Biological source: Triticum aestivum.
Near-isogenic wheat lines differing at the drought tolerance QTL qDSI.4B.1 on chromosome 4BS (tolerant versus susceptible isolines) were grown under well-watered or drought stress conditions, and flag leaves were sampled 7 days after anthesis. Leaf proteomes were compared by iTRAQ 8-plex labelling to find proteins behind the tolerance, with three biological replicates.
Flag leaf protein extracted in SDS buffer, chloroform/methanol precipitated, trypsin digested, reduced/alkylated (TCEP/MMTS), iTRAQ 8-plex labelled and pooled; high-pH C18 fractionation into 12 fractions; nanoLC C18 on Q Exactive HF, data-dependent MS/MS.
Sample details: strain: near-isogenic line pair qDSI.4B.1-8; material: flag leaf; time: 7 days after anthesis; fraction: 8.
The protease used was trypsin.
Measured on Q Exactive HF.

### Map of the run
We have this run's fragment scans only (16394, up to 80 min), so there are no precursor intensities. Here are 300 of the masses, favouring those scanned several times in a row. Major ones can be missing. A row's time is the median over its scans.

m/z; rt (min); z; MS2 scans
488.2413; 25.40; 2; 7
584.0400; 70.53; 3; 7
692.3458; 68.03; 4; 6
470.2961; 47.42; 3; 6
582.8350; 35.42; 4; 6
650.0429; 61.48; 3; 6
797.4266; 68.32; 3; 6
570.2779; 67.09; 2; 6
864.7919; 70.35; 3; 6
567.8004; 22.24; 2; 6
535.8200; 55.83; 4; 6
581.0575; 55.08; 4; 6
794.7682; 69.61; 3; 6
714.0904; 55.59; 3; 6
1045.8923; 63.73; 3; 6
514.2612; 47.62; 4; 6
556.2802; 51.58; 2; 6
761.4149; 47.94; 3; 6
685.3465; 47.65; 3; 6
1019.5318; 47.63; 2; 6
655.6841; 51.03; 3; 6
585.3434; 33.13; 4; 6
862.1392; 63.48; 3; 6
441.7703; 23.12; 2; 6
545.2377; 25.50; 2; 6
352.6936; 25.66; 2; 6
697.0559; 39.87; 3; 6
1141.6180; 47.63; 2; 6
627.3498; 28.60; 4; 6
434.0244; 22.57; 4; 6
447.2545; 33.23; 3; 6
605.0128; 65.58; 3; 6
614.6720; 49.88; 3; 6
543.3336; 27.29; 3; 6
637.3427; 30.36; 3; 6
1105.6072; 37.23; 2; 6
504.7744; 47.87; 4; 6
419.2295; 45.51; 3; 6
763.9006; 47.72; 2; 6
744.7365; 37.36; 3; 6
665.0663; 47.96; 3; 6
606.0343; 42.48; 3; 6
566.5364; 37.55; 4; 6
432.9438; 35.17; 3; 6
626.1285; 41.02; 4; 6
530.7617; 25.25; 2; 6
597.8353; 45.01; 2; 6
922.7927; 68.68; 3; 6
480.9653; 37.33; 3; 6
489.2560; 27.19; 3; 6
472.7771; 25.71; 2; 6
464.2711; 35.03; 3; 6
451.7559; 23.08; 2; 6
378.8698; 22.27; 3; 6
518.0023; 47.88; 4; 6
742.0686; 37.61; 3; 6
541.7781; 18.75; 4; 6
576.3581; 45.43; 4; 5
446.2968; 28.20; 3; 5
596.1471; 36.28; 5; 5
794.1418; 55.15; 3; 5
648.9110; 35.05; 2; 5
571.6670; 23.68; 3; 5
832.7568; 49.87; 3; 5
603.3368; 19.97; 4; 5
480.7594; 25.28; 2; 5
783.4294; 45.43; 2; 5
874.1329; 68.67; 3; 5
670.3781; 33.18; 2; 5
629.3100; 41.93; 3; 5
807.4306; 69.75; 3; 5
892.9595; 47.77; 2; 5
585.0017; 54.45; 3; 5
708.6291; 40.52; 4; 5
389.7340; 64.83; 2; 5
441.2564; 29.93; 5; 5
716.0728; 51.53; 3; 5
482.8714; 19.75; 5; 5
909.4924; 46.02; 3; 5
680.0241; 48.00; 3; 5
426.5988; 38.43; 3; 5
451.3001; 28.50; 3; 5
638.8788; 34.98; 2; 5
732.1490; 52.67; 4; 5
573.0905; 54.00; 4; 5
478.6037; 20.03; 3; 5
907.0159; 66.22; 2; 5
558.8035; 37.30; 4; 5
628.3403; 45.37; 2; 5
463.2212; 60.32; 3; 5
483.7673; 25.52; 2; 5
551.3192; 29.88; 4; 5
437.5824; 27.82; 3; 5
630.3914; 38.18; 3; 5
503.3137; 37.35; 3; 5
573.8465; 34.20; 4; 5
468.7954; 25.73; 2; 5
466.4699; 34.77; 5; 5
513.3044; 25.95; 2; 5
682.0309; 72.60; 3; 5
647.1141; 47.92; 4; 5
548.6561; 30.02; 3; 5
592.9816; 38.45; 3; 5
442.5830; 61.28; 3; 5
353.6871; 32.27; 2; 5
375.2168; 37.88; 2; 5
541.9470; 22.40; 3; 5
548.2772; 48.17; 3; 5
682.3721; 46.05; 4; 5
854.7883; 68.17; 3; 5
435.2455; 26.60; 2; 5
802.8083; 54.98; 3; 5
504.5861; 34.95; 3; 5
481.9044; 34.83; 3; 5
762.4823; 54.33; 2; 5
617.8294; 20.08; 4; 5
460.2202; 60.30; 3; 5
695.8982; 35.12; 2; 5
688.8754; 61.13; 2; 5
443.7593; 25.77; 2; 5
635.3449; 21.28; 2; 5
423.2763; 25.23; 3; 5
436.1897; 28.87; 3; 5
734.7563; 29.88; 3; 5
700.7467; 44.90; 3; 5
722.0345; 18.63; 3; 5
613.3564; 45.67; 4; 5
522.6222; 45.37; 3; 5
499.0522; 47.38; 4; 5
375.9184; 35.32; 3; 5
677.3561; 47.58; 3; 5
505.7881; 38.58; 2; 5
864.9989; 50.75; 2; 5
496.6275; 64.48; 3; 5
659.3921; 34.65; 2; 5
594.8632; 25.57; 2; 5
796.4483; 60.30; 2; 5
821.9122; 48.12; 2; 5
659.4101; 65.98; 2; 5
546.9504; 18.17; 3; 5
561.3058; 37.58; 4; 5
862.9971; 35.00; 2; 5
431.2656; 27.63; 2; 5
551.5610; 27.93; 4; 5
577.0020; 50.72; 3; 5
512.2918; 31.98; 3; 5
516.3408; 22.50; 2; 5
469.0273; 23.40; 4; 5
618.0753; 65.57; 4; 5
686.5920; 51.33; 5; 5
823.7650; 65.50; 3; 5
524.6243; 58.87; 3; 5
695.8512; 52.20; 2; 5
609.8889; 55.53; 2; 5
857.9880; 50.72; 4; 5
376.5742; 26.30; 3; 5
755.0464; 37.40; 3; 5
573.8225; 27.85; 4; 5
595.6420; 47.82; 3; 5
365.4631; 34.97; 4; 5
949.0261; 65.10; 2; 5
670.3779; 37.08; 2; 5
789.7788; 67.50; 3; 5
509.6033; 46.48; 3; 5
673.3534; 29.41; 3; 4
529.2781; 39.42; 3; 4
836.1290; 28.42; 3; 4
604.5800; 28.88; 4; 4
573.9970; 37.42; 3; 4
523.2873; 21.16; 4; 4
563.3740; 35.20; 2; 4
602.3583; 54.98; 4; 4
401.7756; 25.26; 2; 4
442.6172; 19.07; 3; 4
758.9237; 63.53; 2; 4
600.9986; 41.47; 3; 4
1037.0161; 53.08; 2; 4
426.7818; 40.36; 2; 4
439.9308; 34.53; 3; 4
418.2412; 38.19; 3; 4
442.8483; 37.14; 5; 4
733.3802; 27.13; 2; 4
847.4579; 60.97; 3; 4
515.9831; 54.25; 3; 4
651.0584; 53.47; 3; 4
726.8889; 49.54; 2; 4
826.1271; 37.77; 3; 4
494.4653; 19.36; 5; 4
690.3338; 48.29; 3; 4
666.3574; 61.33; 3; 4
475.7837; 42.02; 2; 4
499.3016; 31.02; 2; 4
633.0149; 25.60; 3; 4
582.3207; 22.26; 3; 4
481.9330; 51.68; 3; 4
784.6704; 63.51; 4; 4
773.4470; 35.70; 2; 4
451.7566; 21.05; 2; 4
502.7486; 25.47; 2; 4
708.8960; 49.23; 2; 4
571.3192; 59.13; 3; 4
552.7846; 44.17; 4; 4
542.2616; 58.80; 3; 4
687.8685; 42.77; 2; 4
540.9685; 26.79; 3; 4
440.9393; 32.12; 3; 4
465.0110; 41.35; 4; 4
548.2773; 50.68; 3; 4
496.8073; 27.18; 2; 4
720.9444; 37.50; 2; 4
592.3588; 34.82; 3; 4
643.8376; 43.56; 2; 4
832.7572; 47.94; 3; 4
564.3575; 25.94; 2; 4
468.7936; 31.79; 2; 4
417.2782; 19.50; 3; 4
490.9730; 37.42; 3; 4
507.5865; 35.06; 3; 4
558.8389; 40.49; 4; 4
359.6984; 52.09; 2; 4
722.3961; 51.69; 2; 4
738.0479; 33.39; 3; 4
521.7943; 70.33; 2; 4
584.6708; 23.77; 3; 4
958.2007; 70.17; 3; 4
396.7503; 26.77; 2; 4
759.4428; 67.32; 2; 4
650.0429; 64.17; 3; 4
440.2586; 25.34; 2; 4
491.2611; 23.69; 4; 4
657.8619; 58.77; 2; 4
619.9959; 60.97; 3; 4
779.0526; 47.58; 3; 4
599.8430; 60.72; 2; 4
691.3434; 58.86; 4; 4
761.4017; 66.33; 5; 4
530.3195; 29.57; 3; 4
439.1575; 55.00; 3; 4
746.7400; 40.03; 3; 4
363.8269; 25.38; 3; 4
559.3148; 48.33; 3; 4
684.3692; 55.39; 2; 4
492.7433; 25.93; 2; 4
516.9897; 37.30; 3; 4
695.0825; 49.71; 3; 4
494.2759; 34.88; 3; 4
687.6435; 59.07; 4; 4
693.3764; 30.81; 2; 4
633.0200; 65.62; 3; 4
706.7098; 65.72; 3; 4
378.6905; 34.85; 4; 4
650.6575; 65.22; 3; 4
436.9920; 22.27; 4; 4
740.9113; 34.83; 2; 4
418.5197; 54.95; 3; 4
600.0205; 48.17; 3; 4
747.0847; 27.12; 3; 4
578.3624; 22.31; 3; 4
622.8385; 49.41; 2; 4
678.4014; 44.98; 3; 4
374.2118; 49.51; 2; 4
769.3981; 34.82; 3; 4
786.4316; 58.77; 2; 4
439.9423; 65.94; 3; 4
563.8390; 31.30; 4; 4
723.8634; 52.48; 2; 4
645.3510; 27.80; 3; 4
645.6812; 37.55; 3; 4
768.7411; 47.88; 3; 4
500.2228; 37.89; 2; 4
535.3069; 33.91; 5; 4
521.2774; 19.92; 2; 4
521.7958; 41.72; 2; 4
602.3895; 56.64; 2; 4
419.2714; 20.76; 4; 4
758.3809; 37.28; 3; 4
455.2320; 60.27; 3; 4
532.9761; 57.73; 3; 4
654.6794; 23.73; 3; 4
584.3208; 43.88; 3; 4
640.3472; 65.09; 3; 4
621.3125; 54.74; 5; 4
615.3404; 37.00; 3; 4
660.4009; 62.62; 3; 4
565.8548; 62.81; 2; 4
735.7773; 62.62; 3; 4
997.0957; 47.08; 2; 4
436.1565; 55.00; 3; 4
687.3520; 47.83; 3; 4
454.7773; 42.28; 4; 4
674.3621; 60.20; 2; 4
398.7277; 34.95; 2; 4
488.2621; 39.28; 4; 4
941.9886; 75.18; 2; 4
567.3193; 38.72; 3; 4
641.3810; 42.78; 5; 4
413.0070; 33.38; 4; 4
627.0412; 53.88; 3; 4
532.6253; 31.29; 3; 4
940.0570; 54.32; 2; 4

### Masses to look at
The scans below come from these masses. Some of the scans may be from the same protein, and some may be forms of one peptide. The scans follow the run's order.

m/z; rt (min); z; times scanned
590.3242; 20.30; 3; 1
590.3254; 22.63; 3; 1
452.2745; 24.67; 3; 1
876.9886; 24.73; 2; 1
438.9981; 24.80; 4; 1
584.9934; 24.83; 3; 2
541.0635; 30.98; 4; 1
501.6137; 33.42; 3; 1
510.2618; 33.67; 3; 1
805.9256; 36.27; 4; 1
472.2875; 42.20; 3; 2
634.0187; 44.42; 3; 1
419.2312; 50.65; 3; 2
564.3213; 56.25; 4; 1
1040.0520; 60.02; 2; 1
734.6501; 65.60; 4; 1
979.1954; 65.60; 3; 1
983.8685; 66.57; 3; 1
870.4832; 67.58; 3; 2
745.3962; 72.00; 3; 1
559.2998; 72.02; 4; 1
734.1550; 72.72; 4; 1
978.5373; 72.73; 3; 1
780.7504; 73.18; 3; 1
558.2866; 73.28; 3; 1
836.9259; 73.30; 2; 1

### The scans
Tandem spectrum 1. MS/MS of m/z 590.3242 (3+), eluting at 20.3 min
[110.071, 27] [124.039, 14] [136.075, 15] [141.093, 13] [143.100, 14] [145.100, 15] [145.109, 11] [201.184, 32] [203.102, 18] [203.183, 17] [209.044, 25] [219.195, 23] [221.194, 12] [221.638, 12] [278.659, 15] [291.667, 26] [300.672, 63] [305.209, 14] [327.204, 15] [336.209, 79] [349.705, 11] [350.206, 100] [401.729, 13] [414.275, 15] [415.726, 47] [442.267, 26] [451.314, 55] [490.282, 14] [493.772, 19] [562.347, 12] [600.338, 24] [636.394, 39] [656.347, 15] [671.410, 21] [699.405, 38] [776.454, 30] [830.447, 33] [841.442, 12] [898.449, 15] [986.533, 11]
Best hit: [+304.2054]-HTGVMVGM[+15.9949]GQK[+304.2054] (confidence 99%)
Annotated peaks: 451.314 -> y1, 636.394 -> y3, 442.267 -> b1, 221.638 -> b1²⁺, 600.338 -> b3, 300.672 -> b3²⁺, 699.405 -> b4, 350.206 -> b4²⁺, 830.447 -> b5, 415.726 -> b5²⁺, 986.533 -> b7, 493.772 -> b7²⁺, 562.347 -> y2-NH3, 776.454 -> y5-CH4SO, 291.667 -> b3-H2O²⁺, 414.275 -> a1, 671.410 -> a4, 110.071 -> imm. H, 305.209 -> intact tag

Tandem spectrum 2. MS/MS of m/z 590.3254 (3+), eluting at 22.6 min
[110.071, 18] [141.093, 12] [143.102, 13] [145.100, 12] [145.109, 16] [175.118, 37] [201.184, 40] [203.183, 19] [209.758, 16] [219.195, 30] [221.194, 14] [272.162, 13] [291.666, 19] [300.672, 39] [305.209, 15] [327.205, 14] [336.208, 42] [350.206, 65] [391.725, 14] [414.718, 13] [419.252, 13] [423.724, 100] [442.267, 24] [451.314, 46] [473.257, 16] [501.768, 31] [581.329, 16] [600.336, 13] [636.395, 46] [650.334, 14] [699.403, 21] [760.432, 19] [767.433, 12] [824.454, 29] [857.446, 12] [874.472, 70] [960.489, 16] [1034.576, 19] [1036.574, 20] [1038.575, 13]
The same precursor as scan 1, but 2 min later. A modification may sit on another residue here, which would move the fragments between the two sites. The peaks in common include scan 1's b1, b3, b3²⁺, b4, b4²⁺, y1 and y3.
Best hit: [+304.2054]-HTGVM[+15.9949]VGMGQK[+304.2054] (confidence 99%)
Annotated peaks: 451.314 -> y1, 636.395 -> y3, 767.433 -> y4, 824.454 -> y5, 442.267 -> b1, 272.162 -> b2²⁺, 600.336 -> b3, 300.672 -> b3²⁺, 699.403 -> b4, 350.206 -> b4²⁺, 423.724 -> b5²⁺, 473.257 -> b6²⁺, 501.768 -> b7²⁺, 291.666 -> b3-H2O²⁺, 414.718 -> b5-H2O²⁺, 110.071 -> imm. H, 305.209 -> intact tag

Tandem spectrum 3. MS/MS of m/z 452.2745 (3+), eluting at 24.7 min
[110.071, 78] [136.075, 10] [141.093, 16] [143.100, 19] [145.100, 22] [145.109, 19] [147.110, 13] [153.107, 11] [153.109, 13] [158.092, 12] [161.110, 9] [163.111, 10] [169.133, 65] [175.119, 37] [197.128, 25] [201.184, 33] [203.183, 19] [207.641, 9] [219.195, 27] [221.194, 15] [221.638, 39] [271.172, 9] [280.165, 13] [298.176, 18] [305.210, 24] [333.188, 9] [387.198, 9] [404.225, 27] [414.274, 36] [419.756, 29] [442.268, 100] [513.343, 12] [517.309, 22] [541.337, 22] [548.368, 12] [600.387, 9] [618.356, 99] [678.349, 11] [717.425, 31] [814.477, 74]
Best hit: [+304.2054]-HVPVTIAGTR (confidence 99%)
Annotated peaks: 175.119 -> y1, 333.188 -> y3, 404.225 -> y4, 517.309 -> y5, 618.356 -> y6, 717.425 -> y7, 814.477 -> y8, 442.268 -> b1, 221.638 -> b1²⁺, 541.337 -> b2, 271.172 -> b2²⁺, 419.756 -> b5²⁺, 158.092 -> y1-NH3, 387.198 -> y4-NH3, 414.274 -> a1, 513.343 -> a2, 169.133 -> internal-VP-CO, 197.128 -> internal-VP, 280.165 -> internal-PVT-H2O, 298.176 -> internal-PVT, 110.071 -> imm. H, 305.210 -> intact tag

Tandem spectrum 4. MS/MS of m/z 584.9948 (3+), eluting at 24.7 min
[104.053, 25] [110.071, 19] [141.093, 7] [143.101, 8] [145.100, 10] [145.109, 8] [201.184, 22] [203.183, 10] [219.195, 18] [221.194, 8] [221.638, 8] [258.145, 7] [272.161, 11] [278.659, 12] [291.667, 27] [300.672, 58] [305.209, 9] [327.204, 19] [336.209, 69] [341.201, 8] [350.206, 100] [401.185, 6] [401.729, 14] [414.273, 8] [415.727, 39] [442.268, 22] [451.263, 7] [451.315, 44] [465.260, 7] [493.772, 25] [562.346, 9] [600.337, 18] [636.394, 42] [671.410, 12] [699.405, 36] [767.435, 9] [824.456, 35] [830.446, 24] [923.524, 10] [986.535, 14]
Relative to scan 1, the neutral mass is about 15.99 Da lighter. Shared peaks include scan 1's b4, b4²⁺, b5, b5²⁺, b7, b7²⁺, y1 and y3.
Best hit: [+304.2054]-HTGVMVGMGQK[+304.2054] (confidence 99%)
Annotated peaks: 451.315 -> y1, 636.394 -> y3, 767.435 -> y4, 824.456 -> y5, 923.524 -> y6, 442.268 -> b1, 221.638 -> b1²⁺, 272.161 -> b2²⁺, 600.337 -> b3, 300.672 -> b3²⁺, 699.405 -> b4, 350.206 -> b4²⁺, 830.446 -> b5, 415.727 -> b5²⁺, 465.260 -> b6²⁺, 986.535 -> b7, 493.772 -> b7²⁺, 562.346 -> y2-NH3, 291.667 -> b3-H2O²⁺, 341.201 -> b4-H2O²⁺, 414.273 -> a1, 671.410 -> a4, 258.145 -> internal-TGV, 104.053 -> imm. M, 110.071 -> imm. H, 305.209 -> intact tag

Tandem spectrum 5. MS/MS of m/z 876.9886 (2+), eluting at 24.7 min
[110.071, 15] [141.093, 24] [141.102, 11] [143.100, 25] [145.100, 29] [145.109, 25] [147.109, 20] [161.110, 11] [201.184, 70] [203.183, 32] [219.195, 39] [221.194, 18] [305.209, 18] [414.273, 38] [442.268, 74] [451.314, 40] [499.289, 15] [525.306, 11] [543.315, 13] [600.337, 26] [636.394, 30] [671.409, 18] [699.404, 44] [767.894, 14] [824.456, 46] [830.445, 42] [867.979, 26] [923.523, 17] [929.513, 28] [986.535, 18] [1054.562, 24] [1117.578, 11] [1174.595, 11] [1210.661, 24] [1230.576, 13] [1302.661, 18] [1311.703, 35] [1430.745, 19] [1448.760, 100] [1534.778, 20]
Same neutral mass as scan 4, in a different charge state and at about the same time. The peaks in common include that scan's b3, b4, b5, b7, y1, y3, y5 and y6.
Best hit: [+304.2054]-HTGVMVGMGQK[+304.2054] (confidence 99%)
Annotated peaks: 451.314 -> y1, 636.394 -> y3, 824.456 -> y5, 923.523 -> y6, 1054.562 -> y7, 1210.661 -> y9, 1311.703 -> y10, 442.268 -> b1, 543.315 -> b2, 600.337 -> b3, 699.404 -> b4, 830.445 -> b5, 929.513 -> b6, 986.535 -> b7, 1117.578 -> b8, 1174.595 -> b9, 1302.661 -> b10, 525.306 -> b2-H2O, 414.273 -> a1, 671.409 -> a4, 867.979 -> parent-H2O²⁺, 110.071 -> imm. H, 305.209 -> intact tag

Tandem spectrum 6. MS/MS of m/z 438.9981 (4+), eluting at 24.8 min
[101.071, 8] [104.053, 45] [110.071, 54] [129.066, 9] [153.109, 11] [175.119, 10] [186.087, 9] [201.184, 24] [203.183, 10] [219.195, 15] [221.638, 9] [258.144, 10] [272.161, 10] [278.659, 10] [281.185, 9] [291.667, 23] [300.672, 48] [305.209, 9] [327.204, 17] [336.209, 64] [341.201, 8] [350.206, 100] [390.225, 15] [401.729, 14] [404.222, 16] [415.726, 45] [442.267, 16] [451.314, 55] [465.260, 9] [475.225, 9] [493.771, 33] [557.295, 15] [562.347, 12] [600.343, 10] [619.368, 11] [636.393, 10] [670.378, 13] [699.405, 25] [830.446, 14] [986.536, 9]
Same neutral mass as scan 5, at another charge and at about the same time. The peaks in common include scan 5's b1, b3, b4, b5, b7, y1 and y3.
Best hit: [+304.2054]-HTGVMVGMGQK[+304.2054] (confidence 99%)
Annotated peaks: 451.314 -> y1, 636.393 -> y3, 442.267 -> b1, 221.638 -> b1²⁺, 272.161 -> b2²⁺, 600.343 -> b3, 300.672 -> b3²⁺, 699.405 -> b4, 350.206 -> b4²⁺, 830.446 -> b5, 415.726 -> b5²⁺, 465.260 -> b6²⁺, 986.536 -> b7, 493.771 -> b7²⁺, 562.347 -> y2-NH3, 619.368 -> y3-NH3, 404.222 -> y5-NH3²⁺, 291.667 -> b3-H2O²⁺, 341.201 -> b4-H2O²⁺, 186.087 -> internal-GQ, 258.144 -> internal-TGV, 101.071 -> imm. Q, 104.053 -> imm. M, 110.071 -> imm. H, 305.209 -> intact tag

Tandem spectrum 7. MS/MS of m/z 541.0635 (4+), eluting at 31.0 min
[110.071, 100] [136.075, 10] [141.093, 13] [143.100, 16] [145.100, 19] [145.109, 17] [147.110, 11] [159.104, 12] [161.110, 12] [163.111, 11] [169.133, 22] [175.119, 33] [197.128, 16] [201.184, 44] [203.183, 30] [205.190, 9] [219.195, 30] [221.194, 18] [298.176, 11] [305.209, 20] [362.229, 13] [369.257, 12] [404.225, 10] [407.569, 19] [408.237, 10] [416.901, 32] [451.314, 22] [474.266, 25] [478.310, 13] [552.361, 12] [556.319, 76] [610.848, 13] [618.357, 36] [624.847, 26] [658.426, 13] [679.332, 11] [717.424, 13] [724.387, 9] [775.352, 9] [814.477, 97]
Relative to scan 3, this peptide measures about 806.42 Da heavier. Shared peaks include that scan's y1, y4, y6, y7 and y8. Shifted by that mass, divided by the ion's charge: that scan's b1²⁺ to 624.847 (b6²⁺ here).
Best hit: [+304.2054]-GMGEK[+304.2054]HVPVTIAGTR (confidence 99%)
Annotated peaks: 175.119 -> y1, 404.225 -> y4, 618.357 -> y6, 717.424 -> y7, 814.477 -> y8, 362.229 -> b1, 679.332 -> b4, 556.319 -> b5²⁺, 624.847 -> b6²⁺, 416.901 -> b6³⁺, 169.133 -> internal-VP-CO, 197.128 -> internal-VP, 298.176 -> internal-PVT, 110.071 -> imm. H, 305.209 -> intact tag

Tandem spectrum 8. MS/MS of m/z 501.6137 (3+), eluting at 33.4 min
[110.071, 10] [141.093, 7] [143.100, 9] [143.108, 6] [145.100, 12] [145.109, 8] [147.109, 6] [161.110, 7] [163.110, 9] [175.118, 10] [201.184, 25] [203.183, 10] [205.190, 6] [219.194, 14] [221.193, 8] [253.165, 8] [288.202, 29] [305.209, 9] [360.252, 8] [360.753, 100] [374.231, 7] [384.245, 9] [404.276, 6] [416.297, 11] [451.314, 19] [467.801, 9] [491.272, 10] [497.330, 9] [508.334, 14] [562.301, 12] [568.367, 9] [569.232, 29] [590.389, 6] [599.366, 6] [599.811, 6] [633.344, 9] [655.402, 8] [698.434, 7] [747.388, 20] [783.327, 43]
Best hit: [+304.2054]-C[+45.9877]DVDIRK[+304.2054] (confidence 80%)
Annotated peaks: 451.314 -> y1, 360.753 -> y3²⁺, 467.801 -> y5²⁺, 569.232 -> b2, 783.327 -> b4, 590.389 -> y2-NH3, 305.209 -> intact tag

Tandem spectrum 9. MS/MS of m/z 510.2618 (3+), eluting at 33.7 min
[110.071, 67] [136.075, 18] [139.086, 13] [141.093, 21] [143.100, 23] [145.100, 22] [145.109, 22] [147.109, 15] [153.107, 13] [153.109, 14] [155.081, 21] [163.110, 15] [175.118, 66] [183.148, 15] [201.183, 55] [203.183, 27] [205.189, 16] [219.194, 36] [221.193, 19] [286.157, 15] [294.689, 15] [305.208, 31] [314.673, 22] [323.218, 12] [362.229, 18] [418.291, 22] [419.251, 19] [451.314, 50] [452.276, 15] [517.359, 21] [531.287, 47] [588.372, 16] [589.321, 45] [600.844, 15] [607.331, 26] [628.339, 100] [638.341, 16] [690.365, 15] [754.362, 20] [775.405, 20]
Best hit: [+304.2054]-GGSTM[+15.9949]FPGIADR (confidence 99%)
Annotated peaks: 175.118 -> y1, 531.287 -> y5, 628.339 -> y6, 314.673 -> y6²⁺, 775.405 -> y7, 362.229 -> b1, 419.251 -> b2, 607.331 -> b4, 754.362 -> b5, 589.321 -> b4-H2O, 690.365 -> b5-CH4SO, 305.208 -> intact tag

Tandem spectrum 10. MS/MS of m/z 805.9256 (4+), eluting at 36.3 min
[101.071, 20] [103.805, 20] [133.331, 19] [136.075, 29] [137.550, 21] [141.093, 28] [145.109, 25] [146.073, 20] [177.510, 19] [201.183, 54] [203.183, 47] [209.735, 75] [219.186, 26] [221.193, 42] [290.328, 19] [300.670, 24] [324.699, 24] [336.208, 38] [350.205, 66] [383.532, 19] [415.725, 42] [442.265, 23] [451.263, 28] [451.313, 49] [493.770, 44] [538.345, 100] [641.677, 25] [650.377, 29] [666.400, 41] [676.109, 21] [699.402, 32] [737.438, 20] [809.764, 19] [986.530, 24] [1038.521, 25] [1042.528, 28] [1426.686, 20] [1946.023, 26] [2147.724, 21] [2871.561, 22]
Against scan 6, the neutral mass is about 1467.71 Da heavier. Shared peaks include that scan's b1, b3²⁺, b4, b4²⁺, b5²⁺, b7, b7²⁺ and y1.
Best hit: [+304.2054]-HTGVMVGMGQK[+304.2054]DAYVGDEAQSK[+304.2054] (confidence 99%)
Annotated peaks: 451.313 -> y1, 538.345 -> y2, 666.400 -> y3, 737.438 -> y4, 1038.521 -> y7, 442.265 -> b1, 300.670 -> b3²⁺, 699.402 -> b4, 350.205 -> b4²⁺, 415.725 -> b5²⁺, 986.530 -> b7, 493.770 -> b7²⁺, 1042.528 -> b14²⁺, 324.699 -> y3-H2O²⁺, 101.071 -> imm. Q, 136.075 -> imm. Y

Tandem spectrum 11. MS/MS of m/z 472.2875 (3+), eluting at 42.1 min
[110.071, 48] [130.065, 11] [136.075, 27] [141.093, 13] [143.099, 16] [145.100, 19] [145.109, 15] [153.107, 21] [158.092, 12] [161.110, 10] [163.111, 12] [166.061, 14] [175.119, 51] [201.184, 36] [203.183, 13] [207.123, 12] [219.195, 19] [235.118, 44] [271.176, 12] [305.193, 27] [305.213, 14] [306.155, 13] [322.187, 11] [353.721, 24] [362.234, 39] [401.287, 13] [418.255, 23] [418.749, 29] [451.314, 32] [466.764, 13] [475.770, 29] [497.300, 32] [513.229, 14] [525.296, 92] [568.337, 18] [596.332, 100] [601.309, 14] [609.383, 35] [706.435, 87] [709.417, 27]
Best hit: [+304.2054]-GYALPHAILR (confidence 99%)
Annotated peaks: 175.119 -> y1, 401.287 -> y3, 609.383 -> y5, 305.193 -> y5²⁺, 706.435 -> y6, 353.721 -> y6²⁺, 362.234 -> b1, 525.296 -> b2, 596.332 -> b3, 709.417 -> b4, 158.092 -> y1-NH3, 271.176 -> y2-NH3, 497.300 -> a2, 568.337 -> a3, 207.123 -> internal-PH-CO, 235.118 -> internal-PH, 306.155 -> internal-PHA, 322.187 -> internal-HAI, 110.071 -> imm. H, 136.075 -> imm. Y, 305.213 -> intact tag

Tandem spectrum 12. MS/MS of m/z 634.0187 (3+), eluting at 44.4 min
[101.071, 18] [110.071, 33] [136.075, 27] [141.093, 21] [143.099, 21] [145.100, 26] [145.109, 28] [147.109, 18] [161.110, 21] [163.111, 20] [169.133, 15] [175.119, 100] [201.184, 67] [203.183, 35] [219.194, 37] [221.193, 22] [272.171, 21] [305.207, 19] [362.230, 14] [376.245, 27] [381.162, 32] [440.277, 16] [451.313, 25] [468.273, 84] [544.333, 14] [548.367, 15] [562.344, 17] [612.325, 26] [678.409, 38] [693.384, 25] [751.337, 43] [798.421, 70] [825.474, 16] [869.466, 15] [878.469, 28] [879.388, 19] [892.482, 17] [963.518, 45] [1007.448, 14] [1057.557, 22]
Best hit: [+304.2054]-GYSLTTTAEREIVR (confidence 60%)
Annotated peaks: 175.119 -> y1, 362.230 -> b1, 612.325 -> b3, 1057.557 -> y9-NH3, 136.075 -> imm. Y

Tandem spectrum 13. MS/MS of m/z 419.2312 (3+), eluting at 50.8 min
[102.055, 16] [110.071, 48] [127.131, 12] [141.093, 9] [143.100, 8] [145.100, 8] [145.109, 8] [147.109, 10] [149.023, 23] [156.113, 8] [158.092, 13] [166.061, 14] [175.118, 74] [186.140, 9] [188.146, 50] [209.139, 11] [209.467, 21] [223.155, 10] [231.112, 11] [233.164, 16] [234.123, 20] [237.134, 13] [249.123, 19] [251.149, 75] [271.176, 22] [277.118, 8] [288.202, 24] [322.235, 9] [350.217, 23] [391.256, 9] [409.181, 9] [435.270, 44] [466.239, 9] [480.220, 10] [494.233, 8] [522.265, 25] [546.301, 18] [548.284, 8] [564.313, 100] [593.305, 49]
Best hit: LHVGDAVEFLR (confidence 99%)
Annotated peaks: 175.118 -> y1, 288.202 -> y2, 435.270 -> y3, 564.313 -> y4, 251.149 -> b2, 350.217 -> b3, 522.265 -> b5, 593.305 -> b6, 158.092 -> y1-NH3, 271.176 -> y2-NH3, 546.301 -> y4-H2O, 223.155 -> a2, 209.139 -> internal-HV-CO, 237.134 -> internal-HV, 249.123 -> internal-EF-CO, 277.118 -> internal-EF, 409.181 -> internal-HVGD, 102.055 -> imm. E, 110.071 -> imm. H

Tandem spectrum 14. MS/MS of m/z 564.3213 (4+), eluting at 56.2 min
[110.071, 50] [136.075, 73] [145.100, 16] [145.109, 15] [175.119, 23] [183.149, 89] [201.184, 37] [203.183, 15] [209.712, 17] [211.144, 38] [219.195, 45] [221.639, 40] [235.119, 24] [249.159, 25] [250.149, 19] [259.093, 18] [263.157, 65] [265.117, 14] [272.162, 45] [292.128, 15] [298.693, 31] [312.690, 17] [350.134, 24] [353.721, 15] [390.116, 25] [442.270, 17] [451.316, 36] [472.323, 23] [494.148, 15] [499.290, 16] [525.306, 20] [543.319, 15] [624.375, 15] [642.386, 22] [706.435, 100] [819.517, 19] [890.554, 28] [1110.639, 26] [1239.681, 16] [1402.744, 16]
Relative to scan 11, the neutral mass is about 839.42 Da heavier. The peaks in common include scan 11's y1, y6 and y6²⁺.
Best hit: [+304.2054]-HTVPIYEGYALPHAILR (confidence 99%)
Annotated peaks: 175.119 -> y1, 472.323 -> y4, 706.435 -> y6, 353.721 -> y6²⁺, 819.517 -> y7, 890.554 -> y8, 1110.639 -> y10, 1239.681 -> y11, 1402.744 -> y12, 442.270 -> b1, 221.639 -> b1²⁺, 543.319 -> b2, 272.162 -> b2²⁺, 642.386 -> b3, 525.306 -> b2-H2O, 263.157 -> b2-H2O²⁺, 624.375 -> b3-H2O, 312.690 -> b3-H2O²⁺, 499.290 -> b6-H2O²⁺, 183.149 -> internal-PI-CO, 211.144 -> internal-PI, 235.119 -> internal-PH, 292.128 -> internal-GYA, 350.134 -> internal-YEG, 110.071 -> imm. H, 136.075 -> imm. Y

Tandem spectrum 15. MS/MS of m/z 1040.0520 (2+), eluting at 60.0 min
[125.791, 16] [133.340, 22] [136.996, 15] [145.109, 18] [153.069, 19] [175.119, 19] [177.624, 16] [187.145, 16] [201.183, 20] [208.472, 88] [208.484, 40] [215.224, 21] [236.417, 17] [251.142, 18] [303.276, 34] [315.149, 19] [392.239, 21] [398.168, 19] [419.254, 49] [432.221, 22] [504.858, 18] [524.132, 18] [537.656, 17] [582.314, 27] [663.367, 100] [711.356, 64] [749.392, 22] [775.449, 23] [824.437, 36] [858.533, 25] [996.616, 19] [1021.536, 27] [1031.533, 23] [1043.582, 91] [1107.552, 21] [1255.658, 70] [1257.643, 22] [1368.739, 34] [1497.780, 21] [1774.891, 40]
Best hit: [+304.2054]-NYELPDGQVITIGAER (confidence 90%)
Annotated peaks: 175.119 -> y1, 432.221 -> y4, 1043.582 -> y10, 1255.658 -> y12, 1368.739 -> y13, 1497.780 -> y14, 749.392 -> y14²⁺, 419.254 -> b1, 582.314 -> b2, 711.356 -> b3, 824.437 -> b4, 1031.533 -> parent-NH3²⁺, 398.168 -> internal-PDGQ

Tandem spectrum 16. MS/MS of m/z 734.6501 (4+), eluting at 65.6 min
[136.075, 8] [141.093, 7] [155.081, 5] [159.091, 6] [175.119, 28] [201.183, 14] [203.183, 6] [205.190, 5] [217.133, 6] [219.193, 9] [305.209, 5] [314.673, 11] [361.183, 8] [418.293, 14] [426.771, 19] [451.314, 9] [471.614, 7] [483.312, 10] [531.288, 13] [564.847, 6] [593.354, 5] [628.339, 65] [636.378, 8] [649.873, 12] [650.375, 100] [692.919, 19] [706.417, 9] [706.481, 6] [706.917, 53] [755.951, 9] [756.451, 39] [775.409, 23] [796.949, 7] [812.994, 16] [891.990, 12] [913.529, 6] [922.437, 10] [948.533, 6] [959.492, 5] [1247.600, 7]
Against scan 9, this peptide measures about 1406.81 Da heavier. Shared peaks include scan 9's y1, y5, y6, y6²⁺ and y7.
Best hit: [+304.2054]-K[+304.2054]DLYGNIVLSGGSTM[+15.9949]FPGIADR (confidence 99%)
Annotated peaks: 175.119 -> y1, 361.183 -> y3, 531.288 -> y5, 628.339 -> y6, 314.673 -> y6²⁺, 775.409 -> y7, 922.437 -> y8, 426.771 -> b2²⁺, 483.312 -> b3²⁺, 564.847 -> b4²⁺, 593.354 -> b5²⁺, 650.375 -> b6²⁺, 706.917 -> b7²⁺, 756.451 -> b8²⁺, 812.994 -> b9²⁺, 913.529 -> b12²⁺, 959.492 -> y9-CH4SO, 1247.600 -> y13-CH4SO, 948.533 -> b13-NH3²⁺, 155.081 -> internal-PG, 136.075 -> imm. Y, 305.209 -> intact tag

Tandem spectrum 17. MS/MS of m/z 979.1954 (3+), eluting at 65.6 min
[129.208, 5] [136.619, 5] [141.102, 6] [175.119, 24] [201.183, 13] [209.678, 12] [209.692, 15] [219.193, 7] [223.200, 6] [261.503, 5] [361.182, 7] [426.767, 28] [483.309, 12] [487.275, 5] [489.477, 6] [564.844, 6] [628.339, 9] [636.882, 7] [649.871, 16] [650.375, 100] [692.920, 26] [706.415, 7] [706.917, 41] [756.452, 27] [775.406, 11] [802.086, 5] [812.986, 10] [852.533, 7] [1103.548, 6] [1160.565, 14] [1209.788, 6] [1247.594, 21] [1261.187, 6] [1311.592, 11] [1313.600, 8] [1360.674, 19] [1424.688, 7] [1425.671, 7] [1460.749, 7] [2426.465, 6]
Same neutral mass as scan 16, at another charge and at about the same time. Shared peaks include that scan's b6²⁺, b7²⁺, b8²⁺, b9²⁺, y1, y3, y6 and y7.
Best hit: [+304.2054]-K[+304.2054]DLYGNIVLSGGSTM[+15.9949]FPGIADR (confidence 99%)
Annotated peaks: 175.119 -> y1, 361.182 -> y3, 628.339 -> y6, 775.406 -> y7, 1311.592 -> y13, 1424.688 -> y14, 852.533 -> b2, 426.767 -> b2²⁺, 483.309 -> b3²⁺, 564.844 -> b4²⁺, 650.375 -> b6²⁺, 706.917 -> b7²⁺, 756.452 -> b8²⁺, 812.986 -> b9²⁺, 1103.548 -> y11-CH4SO, 1160.565 -> y12-CH4SO, 1247.594 -> y13-CH4SO, 1360.674 -> y14-CH4SO

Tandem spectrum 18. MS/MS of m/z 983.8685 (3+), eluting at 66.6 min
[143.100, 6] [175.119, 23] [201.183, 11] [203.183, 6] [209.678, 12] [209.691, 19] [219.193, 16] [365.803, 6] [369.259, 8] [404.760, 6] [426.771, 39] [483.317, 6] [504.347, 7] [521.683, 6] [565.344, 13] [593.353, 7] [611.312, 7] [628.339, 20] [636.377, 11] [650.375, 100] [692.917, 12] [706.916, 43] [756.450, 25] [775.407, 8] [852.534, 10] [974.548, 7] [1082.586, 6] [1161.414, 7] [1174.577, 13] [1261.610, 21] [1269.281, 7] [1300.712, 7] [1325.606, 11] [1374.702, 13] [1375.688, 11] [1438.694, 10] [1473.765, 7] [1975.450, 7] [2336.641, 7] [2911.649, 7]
Best hit: [+304.2054]-K[+304.2054]DLYGNIVLSGGTTM[+15.9949]FPGIADR (confidence 99%)
Annotated peaks: 175.119 -> y1, 628.339 -> y6, 775.407 -> y7, 1325.606 -> y13, 1438.694 -> y14, 369.259 -> b1²⁺, 852.534 -> b2, 426.771 -> b2²⁺, 483.317 -> b3²⁺, 593.353 -> b5²⁺, 650.375 -> b6²⁺, 706.916 -> b7²⁺, 756.450 -> b8²⁺, 611.312 -> y6-NH3, 1174.577 -> y12-CH4SO, 1261.610 -> y13-CH4SO, 1473.765 -> y15-CH4SO

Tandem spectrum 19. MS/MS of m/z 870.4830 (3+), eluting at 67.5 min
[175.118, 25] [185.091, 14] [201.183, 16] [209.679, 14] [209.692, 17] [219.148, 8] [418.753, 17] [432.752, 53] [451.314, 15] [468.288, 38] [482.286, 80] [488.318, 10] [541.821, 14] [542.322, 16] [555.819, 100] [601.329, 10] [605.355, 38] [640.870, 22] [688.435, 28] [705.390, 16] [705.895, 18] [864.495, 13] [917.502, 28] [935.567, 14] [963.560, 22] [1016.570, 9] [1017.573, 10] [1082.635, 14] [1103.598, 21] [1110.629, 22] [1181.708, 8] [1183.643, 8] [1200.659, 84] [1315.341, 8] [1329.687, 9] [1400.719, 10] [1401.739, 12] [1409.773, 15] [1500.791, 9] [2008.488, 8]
Best hit: [+304.2054]-RFQQVFVAEPSVNDTVSILR (confidence 99%)
Annotated peaks: 175.118 -> y1, 488.318 -> y4, 688.435 -> y6, 917.502 -> y8, 1016.570 -> y9, 1103.598 -> y10, 1200.659 -> y11, 1329.687 -> y12, 1400.719 -> y13, 864.495 -> b4, 432.752 -> b4²⁺, 963.560 -> b5, 482.286 -> b5²⁺, 1110.629 -> b6, 555.819 -> b6²⁺, 605.355 -> b7²⁺, 640.870 -> b8²⁺, 1409.773 -> b9, 705.390 -> b9²⁺, 935.567 -> a5, 1082.635 -> a6, 185.091 -> internal-PS, 705.895 -> b9²⁺ M+1, 1017.573 -> y9 M+1

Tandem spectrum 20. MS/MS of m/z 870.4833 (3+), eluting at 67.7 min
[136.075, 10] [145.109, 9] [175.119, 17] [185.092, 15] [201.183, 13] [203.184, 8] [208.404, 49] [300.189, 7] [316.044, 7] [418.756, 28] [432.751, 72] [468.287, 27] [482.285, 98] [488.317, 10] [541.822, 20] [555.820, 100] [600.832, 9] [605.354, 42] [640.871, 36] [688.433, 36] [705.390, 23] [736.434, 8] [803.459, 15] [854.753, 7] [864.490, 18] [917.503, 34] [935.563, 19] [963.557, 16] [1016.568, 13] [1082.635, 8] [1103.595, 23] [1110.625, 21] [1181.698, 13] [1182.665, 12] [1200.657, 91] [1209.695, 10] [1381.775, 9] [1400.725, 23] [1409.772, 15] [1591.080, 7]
Same precursor as scan 19 and at about the same time. The peaks in common include that scan's y1, y4, y6, y8, y9, y10, y11 and y13.
Best hit: [+304.2054]-RFQQVFVAEPSVNDTVSILR (confidence 99%)
Annotated peaks: 175.119 -> y1, 488.317 -> y4, 688.433 -> y6, 803.459 -> y7, 917.503 -> y8, 1016.568 -> y9, 1103.595 -> y10, 1200.657 -> y11, 600.832 -> y11²⁺, 1400.725 -> y13, 736.434 -> b3, 864.490 -> b4, 432.751 -> b4²⁺, 963.557 -> b5, 482.285 -> b5²⁺, 1110.625 -> b6, 555.820 -> b6²⁺, 1209.695 -> b7, 605.354 -> b7²⁺, 640.871 -> b8²⁺, 1409.772 -> b9, 705.390 -> b9²⁺, 1182.665 -> y11-H2O, 935.563 -> a5, 1082.635 -> a6, 1181.698 -> a7, 1381.775 -> a9, 185.092 -> internal-PS, 300.189 -> internal-VSI

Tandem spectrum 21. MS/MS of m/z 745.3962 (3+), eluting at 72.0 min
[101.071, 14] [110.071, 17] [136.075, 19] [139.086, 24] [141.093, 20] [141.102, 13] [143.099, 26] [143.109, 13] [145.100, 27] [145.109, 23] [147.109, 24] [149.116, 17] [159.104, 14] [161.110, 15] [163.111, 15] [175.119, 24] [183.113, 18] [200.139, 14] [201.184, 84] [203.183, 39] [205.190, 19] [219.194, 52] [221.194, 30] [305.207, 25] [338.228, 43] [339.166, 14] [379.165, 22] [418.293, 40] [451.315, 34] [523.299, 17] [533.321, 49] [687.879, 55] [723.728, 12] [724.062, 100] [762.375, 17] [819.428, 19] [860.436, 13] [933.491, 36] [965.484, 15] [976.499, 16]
Best hit: [+304.2054]-LDLAGRDLTDC[+45.9877]LM[+15.9949]K[+304.2054] (confidence 90%)
Annotated peaks: 451.315 -> y1, 860.436 -> y4, 418.293 -> b1, 533.321 -> b2, 523.299 -> b7²⁺, 687.879 -> b10²⁺, 762.375 -> b11²⁺, 724.062 -> parent-CH4SO³⁺

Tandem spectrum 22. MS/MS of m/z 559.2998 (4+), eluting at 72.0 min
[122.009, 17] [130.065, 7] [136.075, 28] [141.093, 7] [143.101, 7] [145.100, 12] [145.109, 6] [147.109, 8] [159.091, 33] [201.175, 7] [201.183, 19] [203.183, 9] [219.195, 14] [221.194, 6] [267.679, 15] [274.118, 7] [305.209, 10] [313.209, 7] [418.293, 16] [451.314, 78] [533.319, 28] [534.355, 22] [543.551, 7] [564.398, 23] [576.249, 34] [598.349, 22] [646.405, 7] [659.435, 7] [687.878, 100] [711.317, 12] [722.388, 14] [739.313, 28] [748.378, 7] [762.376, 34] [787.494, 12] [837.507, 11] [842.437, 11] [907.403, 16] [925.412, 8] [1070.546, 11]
The same neutral mass as scan 21, at another charge and at about the same time. Recurring here: scan 21's b1, b2, b10²⁺, b11²⁺ and y1.
Best hit: [+304.2054]-LDLAGRDLTDC[+45.9877]LM[+15.9949]K[+304.2054] (confidence 99%)
Annotated peaks: 451.314 -> y1, 598.349 -> y2, 418.293 -> b1, 533.319 -> b2, 646.405 -> b3, 687.878 -> b10²⁺, 762.376 -> b11²⁺, 534.355 -> y2-CH4SO, 305.209 -> intact tag

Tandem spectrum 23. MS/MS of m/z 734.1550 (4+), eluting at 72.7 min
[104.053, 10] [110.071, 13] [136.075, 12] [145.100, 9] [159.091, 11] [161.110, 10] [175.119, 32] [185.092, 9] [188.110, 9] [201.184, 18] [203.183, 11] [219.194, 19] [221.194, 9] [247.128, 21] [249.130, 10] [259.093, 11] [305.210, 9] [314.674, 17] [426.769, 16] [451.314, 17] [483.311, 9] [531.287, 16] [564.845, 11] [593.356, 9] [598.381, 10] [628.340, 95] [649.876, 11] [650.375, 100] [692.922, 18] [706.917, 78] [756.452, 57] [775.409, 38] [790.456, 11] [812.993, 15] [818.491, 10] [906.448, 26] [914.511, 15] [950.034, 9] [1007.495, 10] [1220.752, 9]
Relative to scan 18, the neutral mass is about 15.99 Da lighter. Recurring here: that scan's b3²⁺, b5²⁺, b6²⁺, b7²⁺, b8²⁺, y1, y6 and y7.
Best hit: [+304.2054]-K[+304.2054]DLYGNIVLSGGTTMFPGIADR (confidence 99%)
Annotated peaks: 175.119 -> y1, 531.287 -> y5, 628.340 -> y6, 314.674 -> y6²⁺, 775.409 -> y7, 906.448 -> y8, 1007.495 -> y9, 426.769 -> b2²⁺, 483.311 -> b3²⁺, 564.845 -> b4²⁺, 593.356 -> b5²⁺, 650.375 -> b6²⁺, 706.917 -> b7²⁺, 756.452 -> b8²⁺, 812.993 -> b9²⁺, 104.053 -> imm. M, 136.075 -> imm. Y, 305.210 -> intact tag

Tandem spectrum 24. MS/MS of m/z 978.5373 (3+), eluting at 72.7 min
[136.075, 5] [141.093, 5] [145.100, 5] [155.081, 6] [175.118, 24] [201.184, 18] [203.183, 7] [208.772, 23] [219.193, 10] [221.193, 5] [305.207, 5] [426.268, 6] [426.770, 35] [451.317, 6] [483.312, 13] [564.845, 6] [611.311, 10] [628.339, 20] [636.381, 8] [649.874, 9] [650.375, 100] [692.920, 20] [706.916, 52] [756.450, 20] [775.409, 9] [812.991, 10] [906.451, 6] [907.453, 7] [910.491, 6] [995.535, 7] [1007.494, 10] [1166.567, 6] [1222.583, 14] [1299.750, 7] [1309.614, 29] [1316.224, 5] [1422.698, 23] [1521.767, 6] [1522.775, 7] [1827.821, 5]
The same neutral mass as scan 23, at another charge and at about the same time. Recurring here: scan 23's b7²⁺, b8²⁺, b9²⁺, y1, y6, y7, y8 and y9.
Best hit: [+304.2054]-K[+304.2054]DLYGNIVLSGGTTMFPGIADR (confidence 99%)
Annotated peaks: 175.118 -> y1, 628.339 -> y6, 775.409 -> y7, 906.451 -> y8, 1007.494 -> y9, 1222.583 -> y12, 1309.614 -> y13, 1422.698 -> y14, 1521.767 -> y15, 426.770 -> b2²⁺, 483.312 -> b3²⁺, 564.845 -> b4²⁺, 1299.750 -> b6, 650.375 -> b6²⁺, 706.916 -> b7²⁺, 756.450 -> b8²⁺, 812.991 -> b9²⁺, 611.311 -> y6-NH3, 155.081 -> internal-PG, 136.075 -> imm. Y, 1522.775 -> y15 M+1

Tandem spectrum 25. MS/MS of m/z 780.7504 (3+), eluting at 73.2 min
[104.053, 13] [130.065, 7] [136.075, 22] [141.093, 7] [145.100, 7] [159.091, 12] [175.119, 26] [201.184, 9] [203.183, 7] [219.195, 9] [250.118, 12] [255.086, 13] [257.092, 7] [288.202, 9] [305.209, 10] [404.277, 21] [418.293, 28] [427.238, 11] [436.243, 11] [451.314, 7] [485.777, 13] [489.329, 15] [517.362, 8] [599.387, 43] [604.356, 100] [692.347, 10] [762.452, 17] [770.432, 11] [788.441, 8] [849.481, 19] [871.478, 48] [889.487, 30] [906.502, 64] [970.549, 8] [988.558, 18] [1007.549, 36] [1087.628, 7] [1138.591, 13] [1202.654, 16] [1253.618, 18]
Best hit: [+304.2054]-IADPSTVVDMTGSYPTIIR (confidence 99%)
Annotated peaks: 175.119 -> y1, 288.202 -> y2, 599.387 -> y5, 762.452 -> y6, 849.481 -> y7, 906.502 -> y8, 1007.549 -> y9, 1138.591 -> y10, 1253.618 -> y11, 418.293 -> b1, 489.329 -> b2, 604.356 -> b3, 788.441 -> b5, 889.487 -> b6, 988.558 -> b7, 1087.628 -> b8, 1202.654 -> b9, 770.432 -> b5-H2O, 871.478 -> b6-H2O, 970.549 -> b7-H2O, 104.053 -> imm. M, 136.075 -> imm. Y, 305.209 -> intact tag

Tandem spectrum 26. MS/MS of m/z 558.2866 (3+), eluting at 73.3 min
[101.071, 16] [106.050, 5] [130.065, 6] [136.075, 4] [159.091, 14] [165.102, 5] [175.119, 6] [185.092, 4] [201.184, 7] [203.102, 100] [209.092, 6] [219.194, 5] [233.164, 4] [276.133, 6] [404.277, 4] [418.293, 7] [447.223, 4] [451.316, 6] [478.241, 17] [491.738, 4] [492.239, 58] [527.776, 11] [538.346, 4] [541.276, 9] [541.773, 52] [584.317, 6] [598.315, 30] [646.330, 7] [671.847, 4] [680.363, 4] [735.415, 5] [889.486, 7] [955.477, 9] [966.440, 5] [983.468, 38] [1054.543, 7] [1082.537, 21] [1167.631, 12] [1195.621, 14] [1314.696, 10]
Best hit: [+304.2054]-FRC[+45.9877]PEVLFQPS (confidence 99%)
Annotated peaks: 106.050 -> y1, 203.102 -> y2, 983.468 -> b5, 492.239 -> b5²⁺, 1082.537 -> b6, 541.773 -> b6²⁺, 1195.621 -> b7, 598.315 -> b7²⁺, 671.847 -> b8²⁺, 185.092 -> y2-H2O, 966.440 -> b5-NH3, 955.477 -> a5, 1054.543 -> a6, 1167.631 -> a7, 276.133 -> internal-FQ, 101.071 -> imm. Q

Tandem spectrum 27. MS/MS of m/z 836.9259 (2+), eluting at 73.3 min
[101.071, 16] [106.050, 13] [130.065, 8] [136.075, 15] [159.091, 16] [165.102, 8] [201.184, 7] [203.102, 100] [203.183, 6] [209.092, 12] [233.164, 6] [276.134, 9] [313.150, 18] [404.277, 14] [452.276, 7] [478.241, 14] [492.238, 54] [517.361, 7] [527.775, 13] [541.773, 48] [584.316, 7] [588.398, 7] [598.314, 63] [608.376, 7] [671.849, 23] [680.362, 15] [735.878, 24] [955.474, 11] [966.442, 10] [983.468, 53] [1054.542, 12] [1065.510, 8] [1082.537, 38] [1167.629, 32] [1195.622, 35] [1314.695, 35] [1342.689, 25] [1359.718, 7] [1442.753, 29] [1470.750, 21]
The same neutral mass as scan 26, at another charge and at about the same time. The peaks in common include scan 26's b5²⁺, b6, b6²⁺, b7, b7²⁺, b8²⁺, y1 and y2.
Best hit: [+304.2054]-FRC[+45.9877]PEVLFQPS (confidence 99%)
Annotated peaks: 106.050 -> y1, 203.102 -> y2, 452.276 -> b1, 608.376 -> b2, 983.468 -> b5, 492.238 -> b5²⁺, 1082.537 -> b6, 541.773 -> b6²⁺, 1195.622 -> b7, 598.314 -> b7²⁺, 1342.689 -> b8, 671.849 -> b8²⁺, 1470.750 -> b9, 735.878 -> b9²⁺, 313.150 -> y3-H2O, 966.442 -> b5-NH3, 1065.510 -> b6-NH3, 955.474 -> a5, 1054.542 -> a6, 1167.629 -> a7, 1314.695 -> a8, 1442.753 -> a9, 276.134 -> internal-FQ, 101.071 -> imm. Q

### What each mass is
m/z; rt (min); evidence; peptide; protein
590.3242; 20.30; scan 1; [+304.2054]-HTGVMVGM[+15.9949]GQK[+304.2054]; Actin (A0A9R1H4I8)
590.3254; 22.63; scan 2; [+304.2054]-HTGVM[+15.9949]VGMGQK[+304.2054]; Actin (A0A9R1H4I8)
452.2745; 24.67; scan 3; [+304.2054]-HVPVTIAGTR; 4-hydroxy-4-methyl-2-oxoglutarate aldolase (A0A9R1N968)
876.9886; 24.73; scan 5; [+304.2054]-HTGVMVGMGQK[+304.2054]; Actin (A0A9R1H4I8)
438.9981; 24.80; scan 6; [+304.2054]-HTGVMVGMGQK[+304.2054]; Actin (A0A9R1H4I8)
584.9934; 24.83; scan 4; [+304.2054]-HTGVMVGMGQK[+304.2054]; Actin (A0A9R1H4I8)
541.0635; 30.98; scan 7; [+304.2054]-GMGEK[+304.2054]HVPVTIAGTR; 4-hydroxy-4-methyl-2-oxoglutarate aldolase (A0A9R1N968)
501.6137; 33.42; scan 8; [+304.2054]-C[+45.9877]DVDIRK[+304.2054] (uncertain); Actin (A0A9R1H4I8), if the peptide is right
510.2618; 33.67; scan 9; [+304.2054]-GGSTM[+15.9949]FPGIADR; Actin (A0A9R1H4I8)
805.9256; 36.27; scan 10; [+304.2054]-HTGVMVGMGQK[+304.2054]DAYVGDEAQSK[+304.2054]; Actin (A0A9R1H4I8)
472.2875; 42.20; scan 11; [+304.2054]-GYALPHAILR; Actin (A0A9R1H4I8)
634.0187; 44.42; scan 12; [+304.2054]-GYSLTTTAEREIVR (uncertain); a variant or close relative of Actin (A0A9R1H4I8), if the peptide is right
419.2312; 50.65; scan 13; LHVGDAVEFLR; PABS domain-containing protein (A0A9R1HFK9)
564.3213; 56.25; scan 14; [+304.2054]-HTVPIYEGYALPHAILR; Actin (A0A9R1H4I8)
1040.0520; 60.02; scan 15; [+304.2054]-NYELPDGQVITIGAER; a variant or close relative of Actin (A0A9R1H4I8)
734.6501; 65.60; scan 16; [+304.2054]-K[+304.2054]DLYGNIVLSGGSTM[+15.9949]FPGIADR; Actin (A0A9R1H4I8)
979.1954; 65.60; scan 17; [+304.2054]-K[+304.2054]DLYGNIVLSGGSTM[+15.9949]FPGIADR; Actin (A0A9R1H4I8)
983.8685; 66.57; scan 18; [+304.2054]-K[+304.2054]DLYGNIVLSGGTTM[+15.9949]FPGIADR; a variant or close relative of Actin (A0A9R1H4I8)
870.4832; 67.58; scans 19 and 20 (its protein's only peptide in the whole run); [+304.2054]-RFQQVFVAEPSVNDTVSILR; Clp R domain-containing protein (A0A3B6IYI4) (rests on one peptide)
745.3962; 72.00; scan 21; [+304.2054]-LDLAGRDLTDC[+45.9877]LM[+15.9949]K[+304.2054]; Actin (A0A9R1H4I8)
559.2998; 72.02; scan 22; [+304.2054]-LDLAGRDLTDC[+45.9877]LM[+15.9949]K[+304.2054]; Actin (A0A9R1H4I8)
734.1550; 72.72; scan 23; [+304.2054]-K[+304.2054]DLYGNIVLSGGTTMFPGIADR; a variant or close relative of Actin (A0A9R1H4I8)
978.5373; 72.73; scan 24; [+304.2054]-K[+304.2054]DLYGNIVLSGGTTMFPGIADR; a variant or close relative of Actin (A0A9R1H4I8)
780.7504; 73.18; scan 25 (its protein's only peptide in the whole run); [+304.2054]-IADPSTVVDMTGSYPTIIR; Threonylcarbamoyl-AMP synthase (A0A9R1NCF3) (rests on one peptide)
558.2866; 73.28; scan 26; [+304.2054]-FRC[+45.9877]PEVLFQPS; Actin (A0A9R1H4I8)
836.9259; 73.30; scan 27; [+304.2054]-FRC[+45.9877]PEVLFQPS; Actin (A0A9R1H4I8)

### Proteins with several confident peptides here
- Scans 1, 2, 4, 5, 6, 9, 10, 11, 14, 15, 16, 17, 18, 21, 22, 23, 24, 26 and 27: 10 peptides of Actin (CFC21_065019, A0A9R1H4I8) or of its close relatives. Scans 8 and 12 may belong here too.
- Scans 3 and 7: 2 peptides of 4-hydroxy-4-methyl-2-oxoglutarate aldolase (CFC21_106097, A0A9R1N968). These scans cover residues 131-145 of its 168 residues.